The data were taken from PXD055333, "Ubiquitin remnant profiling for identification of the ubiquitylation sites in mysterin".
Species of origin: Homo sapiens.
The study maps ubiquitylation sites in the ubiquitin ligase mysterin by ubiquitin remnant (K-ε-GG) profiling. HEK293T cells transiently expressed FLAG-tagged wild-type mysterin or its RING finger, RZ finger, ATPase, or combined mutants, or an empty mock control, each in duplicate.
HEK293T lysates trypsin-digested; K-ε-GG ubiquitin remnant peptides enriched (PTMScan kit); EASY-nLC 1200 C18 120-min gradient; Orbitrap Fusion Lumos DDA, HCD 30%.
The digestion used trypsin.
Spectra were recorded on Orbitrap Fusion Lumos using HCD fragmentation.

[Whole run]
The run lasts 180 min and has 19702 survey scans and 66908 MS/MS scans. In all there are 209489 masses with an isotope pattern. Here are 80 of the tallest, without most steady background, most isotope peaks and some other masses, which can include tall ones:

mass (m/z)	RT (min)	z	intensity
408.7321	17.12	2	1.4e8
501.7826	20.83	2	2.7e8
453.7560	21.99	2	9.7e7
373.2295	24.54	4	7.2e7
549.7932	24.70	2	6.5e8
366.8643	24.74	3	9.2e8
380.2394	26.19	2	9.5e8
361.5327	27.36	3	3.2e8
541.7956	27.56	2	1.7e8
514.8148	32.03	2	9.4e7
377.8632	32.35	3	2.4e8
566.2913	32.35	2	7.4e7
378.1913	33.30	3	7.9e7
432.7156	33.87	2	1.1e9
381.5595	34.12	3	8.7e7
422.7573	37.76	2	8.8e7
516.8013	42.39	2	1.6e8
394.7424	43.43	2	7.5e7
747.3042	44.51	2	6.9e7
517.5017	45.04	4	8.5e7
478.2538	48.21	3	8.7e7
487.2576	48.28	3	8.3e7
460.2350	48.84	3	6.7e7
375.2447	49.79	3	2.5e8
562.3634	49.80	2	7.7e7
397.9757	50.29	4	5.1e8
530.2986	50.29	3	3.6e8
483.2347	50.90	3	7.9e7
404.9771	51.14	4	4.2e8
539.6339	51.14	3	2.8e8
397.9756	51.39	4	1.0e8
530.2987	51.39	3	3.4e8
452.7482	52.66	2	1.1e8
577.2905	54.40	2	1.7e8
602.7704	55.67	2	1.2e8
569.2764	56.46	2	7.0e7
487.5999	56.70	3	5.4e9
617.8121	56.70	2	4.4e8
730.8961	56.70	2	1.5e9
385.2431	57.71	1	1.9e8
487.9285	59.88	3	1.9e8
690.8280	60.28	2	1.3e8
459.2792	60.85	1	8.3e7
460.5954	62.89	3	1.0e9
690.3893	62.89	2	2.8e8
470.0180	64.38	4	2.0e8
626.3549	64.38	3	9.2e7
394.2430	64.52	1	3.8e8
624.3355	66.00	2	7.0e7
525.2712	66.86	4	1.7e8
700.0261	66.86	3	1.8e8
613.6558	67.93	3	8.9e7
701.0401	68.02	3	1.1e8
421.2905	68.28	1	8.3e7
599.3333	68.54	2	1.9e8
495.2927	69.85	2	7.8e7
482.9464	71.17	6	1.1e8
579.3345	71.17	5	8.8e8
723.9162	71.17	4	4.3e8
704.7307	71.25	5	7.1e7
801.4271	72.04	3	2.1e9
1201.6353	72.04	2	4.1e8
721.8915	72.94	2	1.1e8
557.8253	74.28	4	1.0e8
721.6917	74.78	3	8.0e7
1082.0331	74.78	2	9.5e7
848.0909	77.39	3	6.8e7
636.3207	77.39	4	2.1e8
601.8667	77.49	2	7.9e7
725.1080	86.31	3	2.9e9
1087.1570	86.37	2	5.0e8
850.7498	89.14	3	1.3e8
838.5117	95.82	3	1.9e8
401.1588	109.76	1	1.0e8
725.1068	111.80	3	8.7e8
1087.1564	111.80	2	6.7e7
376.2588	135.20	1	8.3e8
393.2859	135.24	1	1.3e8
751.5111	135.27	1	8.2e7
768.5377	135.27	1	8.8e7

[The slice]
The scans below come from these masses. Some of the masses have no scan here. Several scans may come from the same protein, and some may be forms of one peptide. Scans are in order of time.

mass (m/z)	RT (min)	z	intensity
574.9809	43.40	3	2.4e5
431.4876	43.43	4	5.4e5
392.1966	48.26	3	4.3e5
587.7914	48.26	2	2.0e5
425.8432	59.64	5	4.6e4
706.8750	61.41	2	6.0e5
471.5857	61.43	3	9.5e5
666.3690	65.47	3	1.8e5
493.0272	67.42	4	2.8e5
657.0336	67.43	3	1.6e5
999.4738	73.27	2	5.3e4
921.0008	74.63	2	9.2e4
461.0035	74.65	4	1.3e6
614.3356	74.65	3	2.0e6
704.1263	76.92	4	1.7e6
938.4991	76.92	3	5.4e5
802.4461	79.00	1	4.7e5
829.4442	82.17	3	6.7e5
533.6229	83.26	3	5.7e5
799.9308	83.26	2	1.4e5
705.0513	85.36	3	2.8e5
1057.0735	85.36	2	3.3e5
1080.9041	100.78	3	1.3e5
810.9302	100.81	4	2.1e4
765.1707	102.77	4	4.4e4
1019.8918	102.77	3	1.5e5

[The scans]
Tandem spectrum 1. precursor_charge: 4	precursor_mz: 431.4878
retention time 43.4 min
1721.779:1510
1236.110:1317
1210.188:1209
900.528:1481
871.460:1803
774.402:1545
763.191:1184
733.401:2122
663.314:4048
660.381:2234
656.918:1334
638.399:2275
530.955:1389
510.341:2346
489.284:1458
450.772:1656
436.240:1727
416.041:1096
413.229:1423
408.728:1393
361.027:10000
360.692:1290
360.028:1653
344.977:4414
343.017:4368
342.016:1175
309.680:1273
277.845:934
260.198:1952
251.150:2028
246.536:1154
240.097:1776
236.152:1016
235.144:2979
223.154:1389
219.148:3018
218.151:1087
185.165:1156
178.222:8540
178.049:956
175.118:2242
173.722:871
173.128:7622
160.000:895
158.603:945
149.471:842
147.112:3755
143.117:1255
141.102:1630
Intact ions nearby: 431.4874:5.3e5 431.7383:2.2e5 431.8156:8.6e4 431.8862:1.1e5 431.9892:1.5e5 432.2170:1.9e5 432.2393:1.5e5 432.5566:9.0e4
Fragment ions: 147.112 -> y1, 240.097 -> b2-H2O, 260.198 -> y2, 450.772 -> y7++, 489.284 -> y11+++, 510.341 -> y4, 638.399 -> y5, 900.528 -> y7
Ranked matches:
* EQSHK(gg)VYVQHLLK [99%]
Source protein: NADPH--cytochrome P450 reductase (POR, P16435)

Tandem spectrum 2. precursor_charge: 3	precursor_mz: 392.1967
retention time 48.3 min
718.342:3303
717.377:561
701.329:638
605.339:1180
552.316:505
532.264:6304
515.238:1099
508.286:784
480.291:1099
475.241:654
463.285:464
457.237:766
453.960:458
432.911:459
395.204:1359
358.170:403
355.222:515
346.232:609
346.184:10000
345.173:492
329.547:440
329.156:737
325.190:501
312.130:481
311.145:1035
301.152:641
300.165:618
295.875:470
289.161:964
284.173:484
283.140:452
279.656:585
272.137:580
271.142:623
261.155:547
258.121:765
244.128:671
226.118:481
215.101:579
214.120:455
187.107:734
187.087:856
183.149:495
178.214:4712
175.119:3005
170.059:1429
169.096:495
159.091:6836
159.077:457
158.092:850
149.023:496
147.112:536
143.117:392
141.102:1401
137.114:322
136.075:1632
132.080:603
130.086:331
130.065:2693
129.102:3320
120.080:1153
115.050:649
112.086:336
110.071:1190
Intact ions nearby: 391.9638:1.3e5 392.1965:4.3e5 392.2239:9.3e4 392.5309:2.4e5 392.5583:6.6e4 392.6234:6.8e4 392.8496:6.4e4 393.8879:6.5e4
Fragment ions: 112.086 -> imm(R-NH3), 158.092 -> y1-NH3, 159.091 -> imm(W), 175.119 -> y1, 187.107 -> a2, 215.101 -> b2, 258.121 -> y4-NH3++, 272.137 -> y2-NH3, 289.161 -> y2, 329.156 -> y3-NH3, 346.184 -> y3, 358.170 -> DK(gg) internal, 457.237 -> b3, 515.238 -> y4-NH3, 532.264 -> y4, 718.342 -> y5
Ranked matches:
* VDK(gg)WWGNR [99%]
Source protein: Large ribosomal subunit protein uL6 (RPL9, P32969)

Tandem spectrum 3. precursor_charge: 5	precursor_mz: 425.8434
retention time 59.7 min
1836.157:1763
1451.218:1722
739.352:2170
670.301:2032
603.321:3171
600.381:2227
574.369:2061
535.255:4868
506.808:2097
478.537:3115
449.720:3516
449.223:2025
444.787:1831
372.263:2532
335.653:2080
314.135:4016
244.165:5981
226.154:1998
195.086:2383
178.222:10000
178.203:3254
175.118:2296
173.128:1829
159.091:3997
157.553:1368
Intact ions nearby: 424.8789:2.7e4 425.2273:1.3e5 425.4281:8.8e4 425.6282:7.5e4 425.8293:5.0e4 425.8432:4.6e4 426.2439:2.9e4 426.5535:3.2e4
Fragment ions: 335.653 -> b5++, 449.223 -> b7++, 574.369 -> y4, 670.301 -> b5
Ranked matches:
* RDFNHINVELSLLGK(gg)KK [30%]
* RDFNHINVELSLLGKK(gg)K [25%]
Source protein: Large ribosomal subunit protein uL6 (RPL9, P32969), if the peptide is right

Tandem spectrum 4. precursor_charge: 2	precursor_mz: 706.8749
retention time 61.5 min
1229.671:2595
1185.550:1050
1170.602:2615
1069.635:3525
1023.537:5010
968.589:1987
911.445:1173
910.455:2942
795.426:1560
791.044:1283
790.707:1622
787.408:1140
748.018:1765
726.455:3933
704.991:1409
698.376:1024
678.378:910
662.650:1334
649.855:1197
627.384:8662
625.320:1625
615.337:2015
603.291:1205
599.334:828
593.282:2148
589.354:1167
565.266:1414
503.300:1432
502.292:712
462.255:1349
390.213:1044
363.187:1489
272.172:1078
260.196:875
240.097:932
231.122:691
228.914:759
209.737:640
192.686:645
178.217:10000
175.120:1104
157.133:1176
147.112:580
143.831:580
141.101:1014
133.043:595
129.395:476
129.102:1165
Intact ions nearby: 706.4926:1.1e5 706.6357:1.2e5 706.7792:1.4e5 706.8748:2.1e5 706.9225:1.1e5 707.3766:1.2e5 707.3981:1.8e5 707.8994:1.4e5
Fragment ions: 129.102 -> y1-H2O, 147.112 -> y1, 363.187 -> y3, 390.213 -> b2, 462.255 -> y4, 503.300 -> b3, 625.320 -> y5, 795.426 -> y7, 910.455 -> y8, 1023.537 -> y9, 1170.602 -> y10
Ranked matches:
* K(gg)FLDGIYVSEK [99%]
Source protein: Large ribosomal subunit protein uL6 (RPL9, P32969)

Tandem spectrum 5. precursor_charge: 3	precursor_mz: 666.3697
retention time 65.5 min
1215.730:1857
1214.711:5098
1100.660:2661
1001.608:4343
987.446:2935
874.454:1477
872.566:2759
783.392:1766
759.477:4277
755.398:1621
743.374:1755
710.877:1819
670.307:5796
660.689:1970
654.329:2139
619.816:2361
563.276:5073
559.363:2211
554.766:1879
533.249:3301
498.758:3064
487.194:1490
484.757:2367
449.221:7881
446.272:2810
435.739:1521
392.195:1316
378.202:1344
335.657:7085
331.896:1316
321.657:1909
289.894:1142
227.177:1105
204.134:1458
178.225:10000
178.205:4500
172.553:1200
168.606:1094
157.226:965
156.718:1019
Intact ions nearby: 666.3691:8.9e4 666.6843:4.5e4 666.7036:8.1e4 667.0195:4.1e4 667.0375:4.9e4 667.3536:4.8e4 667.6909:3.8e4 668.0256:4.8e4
Fragment ions: 227.177 -> LL internal, 335.657 -> b5++, 392.195 -> b6++, 446.272 -> y3, 449.221 -> b7++, 498.758 -> b8++, 533.249 -> b4, 554.766 -> b9-NH3++, 559.363 -> y4, 563.276 -> b9++, 619.816 -> b10++, 654.329 -> b11-H2O++, 660.689 -> parent-NH3+++, 670.307 -> b5, 710.877 -> b12-H2O++, 755.398 -> a6, 759.477 -> y6, 783.392 -> b6, 872.566 -> y7, 1001.608 -> y8, 1100.660 -> y9, 1214.711 -> y10
Ranked matches:
* RDFNHINVELSLLGKK(gg) [50%]
* RDFNHINVELSLLGK(gg)K [45%]
Source protein: Large ribosomal subunit protein uL6 (RPL9, P32969)

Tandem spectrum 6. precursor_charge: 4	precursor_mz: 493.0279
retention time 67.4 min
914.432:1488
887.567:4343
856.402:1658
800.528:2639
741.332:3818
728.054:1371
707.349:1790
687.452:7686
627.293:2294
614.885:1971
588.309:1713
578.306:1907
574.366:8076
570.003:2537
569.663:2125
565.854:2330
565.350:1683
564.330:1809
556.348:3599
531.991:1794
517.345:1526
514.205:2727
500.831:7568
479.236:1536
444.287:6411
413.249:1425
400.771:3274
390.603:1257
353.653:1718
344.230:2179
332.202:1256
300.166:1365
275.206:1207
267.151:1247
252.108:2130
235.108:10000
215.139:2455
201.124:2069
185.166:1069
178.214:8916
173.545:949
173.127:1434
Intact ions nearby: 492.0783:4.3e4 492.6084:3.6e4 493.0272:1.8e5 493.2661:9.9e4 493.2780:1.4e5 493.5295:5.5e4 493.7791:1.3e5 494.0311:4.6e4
Fragment ions: 173.127 -> LS-CO internal, 201.124 -> LS internal, 235.108 -> a2, 252.108 -> NH internal, 275.206 -> y2, 300.166 -> GK(gg) internal, 344.230 -> y5++, 400.771 -> y6++, 413.249 -> LGK(gg) internal, 444.287 -> y7++, 479.236 -> NHIN internal, 500.831 -> y8++, 514.205 -> b4, 517.345 -> y3, 556.348 -> y9-H2O++, 565.350 -> y9++, 565.854 -> y9++ isotope, 569.663 -> y14+++, 574.366 -> y4, 614.885 -> y10++, 627.293 -> b5, 687.452 -> y5, 741.332 -> b6, 800.528 -> y6, 887.567 -> y7
Ranked matches:
* DFNHINVELSLLGK(gg)KK [85%]
* DFNHINVELSLLGKK(gg)K [10%]
Source protein: Large ribosomal subunit protein uL6 (RPL9, P32969)

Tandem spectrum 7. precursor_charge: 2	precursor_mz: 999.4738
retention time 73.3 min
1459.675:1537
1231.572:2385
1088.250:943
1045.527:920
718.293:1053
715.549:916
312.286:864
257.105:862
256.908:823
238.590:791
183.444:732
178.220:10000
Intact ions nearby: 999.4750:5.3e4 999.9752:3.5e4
Fragment ions: 718.293 -> y5, 1045.527 -> y8, 1231.572 -> y10, 1459.675 -> y12
Ranked matches:
* (pyro)-QQGK(gg)EVGETLLYYGC(cam)R [90%]
Source protein: NADPH--cytochrome P450 reductase (POR, P16435)

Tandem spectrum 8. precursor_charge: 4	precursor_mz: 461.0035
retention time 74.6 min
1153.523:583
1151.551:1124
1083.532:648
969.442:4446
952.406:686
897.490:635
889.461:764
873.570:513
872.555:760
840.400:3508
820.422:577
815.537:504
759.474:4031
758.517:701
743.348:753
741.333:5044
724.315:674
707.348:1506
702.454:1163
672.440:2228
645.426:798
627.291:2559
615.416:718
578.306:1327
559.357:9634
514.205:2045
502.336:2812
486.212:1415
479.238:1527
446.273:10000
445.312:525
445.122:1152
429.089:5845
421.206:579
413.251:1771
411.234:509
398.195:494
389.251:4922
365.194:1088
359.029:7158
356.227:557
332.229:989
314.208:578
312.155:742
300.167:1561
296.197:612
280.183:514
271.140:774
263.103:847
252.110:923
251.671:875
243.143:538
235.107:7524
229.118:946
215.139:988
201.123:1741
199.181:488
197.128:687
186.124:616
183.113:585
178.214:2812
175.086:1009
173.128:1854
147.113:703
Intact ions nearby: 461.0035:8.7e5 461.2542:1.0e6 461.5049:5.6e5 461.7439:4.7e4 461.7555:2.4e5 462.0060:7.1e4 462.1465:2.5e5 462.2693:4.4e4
Compared with scan 6, the neutral mass is about 128.10 Da lighter. Recurring here: scan 6's b4, b5 and b6. Moved by the same mass, divided by the ion's charge: that scan's y2 to 147.113 (y1 here), y3 to 389.251 (y2 here), y4 to 446.273 (y3 here), y5 to 559.357 (y4 here), y5++ to 280.183 (y4++ here).
Fragment ions: 147.113 -> y1, 173.128 -> LS-CO internal, 183.113 -> LS-H2O internal, 201.123 -> LS internal, 229.118 -> VE internal, 235.107 -> a2, 252.110 -> NH internal, 263.103 -> b2, 280.183 -> y4++, 296.197 -> LSL-H2O internal, 300.167 -> GK(gg) internal, 314.208 -> LSL internal, 365.194 -> NHI internal, 389.251 -> y2, 413.251 -> LGK(gg) internal, 446.273 -> y3, 479.238 -> NHIN internal, 486.212 -> a4, 514.205 -> b4, 559.357 -> y4, 627.291 -> b5, 672.440 -> y5, 741.333 -> b6, 759.474 -> y6, 840.400 -> b7, 872.555 -> y7, 969.442 -> b8, 1151.551 -> b10-H2O
Ranked matches:
* DFNHINVELSLLGK(gg)K [99%]
Source protein: Large ribosomal subunit protein uL6 (RPL9, P32969)

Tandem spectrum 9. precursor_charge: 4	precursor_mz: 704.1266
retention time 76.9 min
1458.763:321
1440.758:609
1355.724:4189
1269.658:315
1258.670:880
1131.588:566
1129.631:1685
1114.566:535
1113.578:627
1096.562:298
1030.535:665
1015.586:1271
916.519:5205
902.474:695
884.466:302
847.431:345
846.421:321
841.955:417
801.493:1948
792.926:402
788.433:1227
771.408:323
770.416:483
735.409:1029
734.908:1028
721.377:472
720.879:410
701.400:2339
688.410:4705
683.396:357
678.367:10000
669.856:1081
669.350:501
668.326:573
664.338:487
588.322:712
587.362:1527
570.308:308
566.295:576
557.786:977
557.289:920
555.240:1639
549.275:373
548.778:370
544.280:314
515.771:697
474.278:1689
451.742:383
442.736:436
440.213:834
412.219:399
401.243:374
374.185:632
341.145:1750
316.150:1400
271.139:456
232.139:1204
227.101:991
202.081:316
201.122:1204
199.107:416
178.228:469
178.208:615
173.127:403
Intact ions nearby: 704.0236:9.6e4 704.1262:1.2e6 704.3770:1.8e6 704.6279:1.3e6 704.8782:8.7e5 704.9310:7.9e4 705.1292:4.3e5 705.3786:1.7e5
Fragment ions: 173.127 -> LS-CO internal, 199.107 -> PE-CO internal, 201.122 -> LS internal, 202.081 -> SN internal, 227.101 -> PE internal, 232.139 -> y2, 316.150 -> TVD internal, 341.145 -> PEN internal, 374.185 -> b2, 440.213 -> PENV internal, 442.736 -> b7-H2O++, 451.742 -> b7++, 474.278 -> y3, 515.771 -> b8++, 555.240 -> PENVD internal, 557.289 -> b9-H2O++, 557.786 -> b9-NH3++, 566.295 -> b9++, 570.308 -> b4-H2O, 587.362 -> y4, 588.322 -> b4, 664.338 -> b11-H2O++, 668.326 -> PENVDI internal, 669.856 -> y11-NH3++, 678.367 -> y11++, 683.396 -> b5-H2O, 688.410 -> y5, 701.400 -> b5, 720.879 -> b12-H2O++, 721.377 -> b12-NH3++, 734.908 -> y12++, 735.409 -> y12++ isotope, 770.416 -> b6-H2O, 771.408 -> b6-NH3, 788.433 -> b6, 801.493 -> y6, 841.955 -> y14++, 884.466 -> b7-H2O, 902.474 -> b7, 916.519 -> y7, 1015.586 -> y8, 1030.535 -> b8, 1129.631 -> y9, 1131.588 -> b9, 1258.670 -> y10, 1355.724 -> y11, 1440.758 -> b12-H2O, 1458.763 -> b12
Ranked matches:
* MK(gg)TILSNQTVDIPENVDITLK(gg)GR [85%]
Source protein: Large ribosomal subunit protein uL6 (RPL9, P32969)

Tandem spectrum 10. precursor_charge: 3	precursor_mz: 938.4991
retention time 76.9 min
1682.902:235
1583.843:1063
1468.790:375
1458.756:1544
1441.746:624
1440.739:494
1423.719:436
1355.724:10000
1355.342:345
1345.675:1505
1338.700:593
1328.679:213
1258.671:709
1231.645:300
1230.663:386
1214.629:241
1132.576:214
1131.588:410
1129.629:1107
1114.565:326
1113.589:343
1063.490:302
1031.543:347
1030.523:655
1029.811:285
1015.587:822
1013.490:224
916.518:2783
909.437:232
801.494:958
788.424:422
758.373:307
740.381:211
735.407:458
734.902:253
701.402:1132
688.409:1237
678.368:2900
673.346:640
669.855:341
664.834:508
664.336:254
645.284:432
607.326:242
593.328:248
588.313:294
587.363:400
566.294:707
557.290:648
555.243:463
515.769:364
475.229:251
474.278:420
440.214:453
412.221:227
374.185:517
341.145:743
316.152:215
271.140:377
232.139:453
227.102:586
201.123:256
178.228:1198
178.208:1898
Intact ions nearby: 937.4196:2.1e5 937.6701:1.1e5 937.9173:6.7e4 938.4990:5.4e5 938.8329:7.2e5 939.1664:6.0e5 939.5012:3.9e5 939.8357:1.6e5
The same neutral mass as scan 9, at another charge and at about the same time. The peaks in common include that scan's y6, y7, y8, y9, y10, y11, y11++ and y12++.
Fragment ions: 201.123 -> LS internal, 227.102 -> PE internal, 232.139 -> y2, 316.152 -> TVD internal, 341.145 -> PEN internal, 374.185 -> b2, 440.214 -> PENV internal, 474.278 -> y3, 475.229 -> b3, 515.769 -> b8++, 555.243 -> PENVD internal, 557.290 -> b9-H2O++, 566.294 -> b9++, 587.363 -> y4, 588.313 -> b4, 664.336 -> b11-H2O++, 664.834 -> b11-NH3++, 669.855 -> y11-NH3++, 673.346 -> b11++, 678.368 -> y11++, 688.409 -> y5, 701.402 -> b5, 734.902 -> y12++, 788.424 -> b6, 801.494 -> y6, 916.518 -> y7, 1015.587 -> y8, 1030.523 -> b8, 1113.589 -> y19++, 1114.565 -> b9-NH3, 1129.629 -> y9, 1131.588 -> b9, 1230.663 -> b10, 1258.671 -> y10, 1338.700 -> y11-NH3, 1345.675 -> b11, 1355.724 -> y11, 1440.739 -> b12-H2O, 1441.746 -> b12-NH3, 1458.756 -> b12, 1468.790 -> y12, 1583.843 -> y13, 1682.902 -> y14
Ranked matches:
* MK(gg)TILSNQTVDIPENVDITLK(gg)GR [85%]
Source protein: Large ribosomal subunit protein uL6 (RPL9, P32969)

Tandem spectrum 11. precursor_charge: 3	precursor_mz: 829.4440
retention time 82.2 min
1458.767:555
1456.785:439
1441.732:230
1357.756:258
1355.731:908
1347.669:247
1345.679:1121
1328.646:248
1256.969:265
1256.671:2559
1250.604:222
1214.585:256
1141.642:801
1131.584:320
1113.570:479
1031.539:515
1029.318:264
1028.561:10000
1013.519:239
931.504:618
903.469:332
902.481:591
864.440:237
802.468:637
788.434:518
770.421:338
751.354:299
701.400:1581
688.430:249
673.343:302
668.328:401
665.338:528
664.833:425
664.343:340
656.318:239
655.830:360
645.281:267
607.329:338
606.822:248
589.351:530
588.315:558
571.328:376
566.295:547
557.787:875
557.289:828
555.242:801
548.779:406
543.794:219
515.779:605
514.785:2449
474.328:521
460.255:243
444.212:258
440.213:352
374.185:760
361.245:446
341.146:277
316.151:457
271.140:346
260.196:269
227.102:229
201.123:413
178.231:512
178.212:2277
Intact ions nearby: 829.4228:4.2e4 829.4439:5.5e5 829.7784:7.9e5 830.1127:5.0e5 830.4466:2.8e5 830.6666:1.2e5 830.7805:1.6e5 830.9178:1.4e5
Relative to scan 10, this peptide measures about 327.17 Da lighter. Shared peaks include scan 10's b5, b6, b8++, b9, b9++, b11, b11++ and b12. Moved by the same mass: that scan's y4 to 260.196 (y2 here), y5 to 361.245 (y3 here), y6 to 474.328 (y4 here), y7 to 589.351 (y5 here), y8 to 688.430 (y6 here).
Fragment ions: 201.123 -> LS internal, 227.102 -> PE internal, 260.196 -> y2, 316.151 -> TVD internal, 341.146 -> PEN internal, 361.245 -> y3, 374.185 -> b2, 440.213 -> PENV internal, 444.212 -> QTVD internal, 474.328 -> y4, 514.785 -> y9++, 515.779 -> b8++, 555.242 -> PENVD internal, 557.289 -> b9-H2O++, 557.787 -> b9-NH3++, 566.295 -> b9++, 571.328 -> y10++, 588.315 -> b4, 589.351 -> y5, 606.822 -> b10-H2O++, 607.329 -> b10-H2O++ isotope, 664.343 -> b11-H2O++, 664.833 -> b11-NH3++, 665.338 -> b11-NH3++ isotope, 668.328 -> PENVDI internal, 673.343 -> b11++, 688.430 -> y6, 701.400 -> b5, 770.421 -> b6-H2O, 788.434 -> b6, 802.468 -> y7, 902.481 -> b7, 931.504 -> y8, 1013.519 -> b8-NH3, 1028.561 -> y9, 1113.570 -> b9-H2O, 1131.584 -> b9, 1141.642 -> y10, 1256.671 -> y11, 1328.646 -> b11-NH3, 1345.679 -> b11, 1355.731 -> y12, 1441.732 -> b12-NH3, 1456.785 -> y13, 1458.767 -> b12
Ranked matches:
* MK(gg)TILSNQTVDIPENVDITLK [99%]
Source protein: Large ribosomal subunit protein uL6 (RPL9, P32969)

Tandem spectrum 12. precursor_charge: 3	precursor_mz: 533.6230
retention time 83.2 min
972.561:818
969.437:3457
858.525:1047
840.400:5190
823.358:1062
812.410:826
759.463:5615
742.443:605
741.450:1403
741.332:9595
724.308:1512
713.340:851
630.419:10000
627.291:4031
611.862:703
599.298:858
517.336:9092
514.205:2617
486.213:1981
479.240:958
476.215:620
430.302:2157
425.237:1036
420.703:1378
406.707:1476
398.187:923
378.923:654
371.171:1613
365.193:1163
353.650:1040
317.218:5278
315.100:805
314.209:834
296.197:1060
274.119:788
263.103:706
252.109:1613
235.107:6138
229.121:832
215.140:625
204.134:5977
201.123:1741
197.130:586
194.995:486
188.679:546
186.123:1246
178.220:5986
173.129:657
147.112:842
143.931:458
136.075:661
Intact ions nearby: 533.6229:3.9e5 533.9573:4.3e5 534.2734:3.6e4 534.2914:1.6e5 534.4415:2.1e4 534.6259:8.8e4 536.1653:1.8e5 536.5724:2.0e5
Against scan 8, this peptide measures about 242.14 Da lighter. The peaks in common include scan 8's b2, b4, b5, b6, b7, b8 and y1. Moved by the same mass: scan 8's y3 to 204.134 (y2 here), y4 to 317.218 (y3 here), y5 to 430.302 (y4 here), y6 to 517.336 (y5 here), y7 to 630.419 (y6 here).
Fragment ions: 147.112 -> y1, 173.129 -> LS-CO internal, 186.123 -> y2-H2O, 201.123 -> LS internal, 204.134 -> y2, 229.121 -> VE internal, 235.107 -> a2, 252.109 -> NH internal, 263.103 -> b2, 296.197 -> LSL-H2O internal, 314.209 -> LSL internal, 317.218 -> y3, 365.193 -> NHI internal, 371.171 -> b6++, 420.703 -> b7++, 430.302 -> y4, 476.215 -> b8-H2O++, 479.240 -> NHIN internal, 486.213 -> a4, 514.205 -> b4, 517.336 -> y5, 599.298 -> a5, 611.862 -> y11++, 627.291 -> b5, 630.419 -> y6, 713.340 -> a6, 724.308 -> b6-NH3, 741.332 -> b6, 741.450 -> y7-H2O, 759.463 -> y7, 812.410 -> a7, 840.400 -> b7, 858.525 -> y8, 969.437 -> b8
Ranked matches:
* DFNHINVELSLLGK [99%]
Source protein: Large ribosomal subunit protein uL6 (RPL9, P32969)

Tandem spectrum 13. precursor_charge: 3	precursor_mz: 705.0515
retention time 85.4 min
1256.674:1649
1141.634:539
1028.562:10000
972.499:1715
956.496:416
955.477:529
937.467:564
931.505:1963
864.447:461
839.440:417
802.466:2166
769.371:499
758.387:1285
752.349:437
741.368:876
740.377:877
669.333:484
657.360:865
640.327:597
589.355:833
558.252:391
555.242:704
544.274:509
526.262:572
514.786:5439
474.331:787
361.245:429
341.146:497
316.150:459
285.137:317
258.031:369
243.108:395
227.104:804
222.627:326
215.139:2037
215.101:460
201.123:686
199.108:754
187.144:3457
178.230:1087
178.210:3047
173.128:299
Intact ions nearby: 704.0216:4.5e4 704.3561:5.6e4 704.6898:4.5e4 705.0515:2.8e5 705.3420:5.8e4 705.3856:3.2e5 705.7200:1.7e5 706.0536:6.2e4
Compared with scan 11, the neutral mass is about 373.18 Da lighter. Shared peaks include scan 11's y3, y4, y5, y7, y8, y9, y9++ and y11. Moved by the same mass: that scan's b4 to 215.139 (b2 here), b11 to 972.499 (b9 here).
Fragment ions: 173.128 -> LS-CO internal, 187.144 -> a2, 199.108 -> PE-CO internal, 201.123 -> LS internal, 215.101 -> VD internal, 215.139 -> b2, 227.104 -> PE internal, 243.108 -> NQ internal, 316.150 -> TVD internal, 341.146 -> PEN internal, 361.245 -> y3, 474.331 -> y4, 514.786 -> y9++, 555.242 -> PENVD internal, 589.355 -> y5, 640.327 -> b6-NH3, 657.360 -> b6, 802.466 -> y7, 931.505 -> y8, 955.477 -> b9-NH3, 972.499 -> b9, 1028.562 -> y9, 1256.674 -> y11
Ranked matches:
* TILSNQTVDIPENVDITLK [99%]
Source protein: Large ribosomal subunit protein uL6 (RPL9, P32969)

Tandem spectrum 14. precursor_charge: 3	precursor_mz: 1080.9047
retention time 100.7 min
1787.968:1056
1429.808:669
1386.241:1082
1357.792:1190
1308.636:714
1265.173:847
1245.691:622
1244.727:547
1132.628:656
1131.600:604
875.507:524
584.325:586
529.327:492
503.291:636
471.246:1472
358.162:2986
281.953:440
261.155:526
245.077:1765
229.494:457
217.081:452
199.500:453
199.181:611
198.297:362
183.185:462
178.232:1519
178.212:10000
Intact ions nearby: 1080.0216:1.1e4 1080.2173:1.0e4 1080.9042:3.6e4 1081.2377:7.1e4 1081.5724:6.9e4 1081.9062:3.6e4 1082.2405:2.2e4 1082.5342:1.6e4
Fragment ions: 217.081 -> a2, 245.077 -> b2, 261.155 -> y2, 358.162 -> b3, 471.246 -> b4, 503.291 -> y3, 584.325 -> b5, 875.507 -> y7, 1131.600 -> y9, 1357.792 -> y11, 1787.968 -> y16
Ranked matches:
* DELILEGNDIELVSNSAALIQQATTVK(gg)NK [90%]
Source protein: Large ribosomal subunit protein uL6 (RPL9, P32969)

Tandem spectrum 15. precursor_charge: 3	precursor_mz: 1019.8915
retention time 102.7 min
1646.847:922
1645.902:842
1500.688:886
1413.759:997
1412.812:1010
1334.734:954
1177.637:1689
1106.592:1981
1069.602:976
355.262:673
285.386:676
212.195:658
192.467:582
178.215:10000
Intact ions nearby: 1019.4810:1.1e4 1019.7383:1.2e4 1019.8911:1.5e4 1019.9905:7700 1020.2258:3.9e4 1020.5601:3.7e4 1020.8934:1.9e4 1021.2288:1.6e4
Fragment ions: 1069.602 -> b9, 1106.592 -> y9, 1177.637 -> y10, 1412.812 -> b12, 1645.902 -> y16
Ranked matches:
* LPFK(gg)ATTPVIMVGPGTGVAPFIGFIQER [60%]
Source protein: NADPH--cytochrome P450 reductase (POR, P16435), if the peptide is right

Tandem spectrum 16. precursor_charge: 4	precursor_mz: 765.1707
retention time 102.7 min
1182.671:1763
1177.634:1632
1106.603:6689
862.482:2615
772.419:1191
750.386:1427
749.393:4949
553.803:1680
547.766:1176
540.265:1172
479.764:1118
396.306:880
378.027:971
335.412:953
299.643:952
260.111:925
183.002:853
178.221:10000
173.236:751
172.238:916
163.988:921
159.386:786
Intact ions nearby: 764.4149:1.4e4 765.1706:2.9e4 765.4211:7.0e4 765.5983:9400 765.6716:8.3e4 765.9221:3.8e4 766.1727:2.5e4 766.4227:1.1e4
Fragment ions: 553.803 -> y9++, 749.393 -> y6, 862.482 -> y7, 1106.603 -> y9, 1177.634 -> y10, 1182.671 -> b10
Ranked matches:
* LPFK(gg)ATTPVIMVGPGTGVAPFIGFIQER [60%]
Source protein: NADPH--cytochrome P450 reductase (POR, P16435), if the peptide is right

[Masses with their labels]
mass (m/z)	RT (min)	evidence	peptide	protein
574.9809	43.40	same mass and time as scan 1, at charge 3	EQSHK(gg)VYVQHLLK	POR
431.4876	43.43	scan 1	EQSHK(gg)VYVQHLLK	POR
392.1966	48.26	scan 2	VDK(gg)WWGNR	RPL9
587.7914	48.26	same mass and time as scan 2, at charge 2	VDK(gg)WWGNR	RPL9
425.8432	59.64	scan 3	RDFNHINVELSLLGK(gg)KK (only a guess)	RPL9, if the peptide is right
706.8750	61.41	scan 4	K(gg)FLDGIYVSEK	RPL9
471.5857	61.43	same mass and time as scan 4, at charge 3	K(gg)FLDGIYVSEK	RPL9
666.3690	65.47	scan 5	RDFNHINVELSLLGKK(gg) (site uncertain)	RPL9
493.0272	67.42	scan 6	DFNHINVELSLLGK(gg)KK (site uncertain)	RPL9
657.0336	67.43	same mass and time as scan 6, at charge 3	DFNHINVELSLLGK(gg)KK (site uncertain)	RPL9
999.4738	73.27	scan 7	(pyro)-QQGK(gg)EVGETLLYYGC(cam)R	POR
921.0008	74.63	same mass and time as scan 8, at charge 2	DFNHINVELSLLGK(gg)K	RPL9
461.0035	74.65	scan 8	DFNHINVELSLLGK(gg)K	RPL9
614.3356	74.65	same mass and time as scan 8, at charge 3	DFNHINVELSLLGK(gg)K	RPL9
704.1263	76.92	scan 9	MK(gg)TILSNQTVDIPENVDITLK(gg)GR	RPL9
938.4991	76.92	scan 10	MK(gg)TILSNQTVDIPENVDITLK(gg)GR	RPL9
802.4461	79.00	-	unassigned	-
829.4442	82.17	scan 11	MK(gg)TILSNQTVDIPENVDITLK	RPL9
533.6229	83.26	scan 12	DFNHINVELSLLGK	RPL9
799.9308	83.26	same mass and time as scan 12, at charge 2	DFNHINVELSLLGK	RPL9
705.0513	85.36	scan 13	TILSNQTVDIPENVDITLK	RPL9
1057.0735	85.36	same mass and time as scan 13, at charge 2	TILSNQTVDIPENVDITLK	RPL9
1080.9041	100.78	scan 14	DELILEGNDIELVSNSAALIQQATTVK(gg)NK	RPL9
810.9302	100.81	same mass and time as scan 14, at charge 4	DELILEGNDIELVSNSAALIQQATTVK(gg)NK	RPL9
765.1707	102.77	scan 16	LPFK(gg)ATTPVIMVGPGTGVAPFIGFIQER (uncertain)	POR, if the peptide is right
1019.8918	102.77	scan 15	LPFK(gg)ATTPVIMVGPGTGVAPFIGFIQER (uncertain)	POR, if the peptide is right

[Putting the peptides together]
- Scans 1 and 7: 2 peptides of NADPH--cytochrome P450 reductase (POR, P16435). These scans cover residues 552-567 and 598-610 of its 677 residues. Scans 15 and 16 may belong here too.
- Scans 2, 4, 5, 6, 8, 9, 10, 11, 12, 13 and 14: 10 peptides of Large ribosomal subunit protein uL6 (RPL9, P32969). These scans cover residues 1-23, 36-52, 57-64, 142-170 and 174-184 of its 192 residues. Scan 3 may belong here too.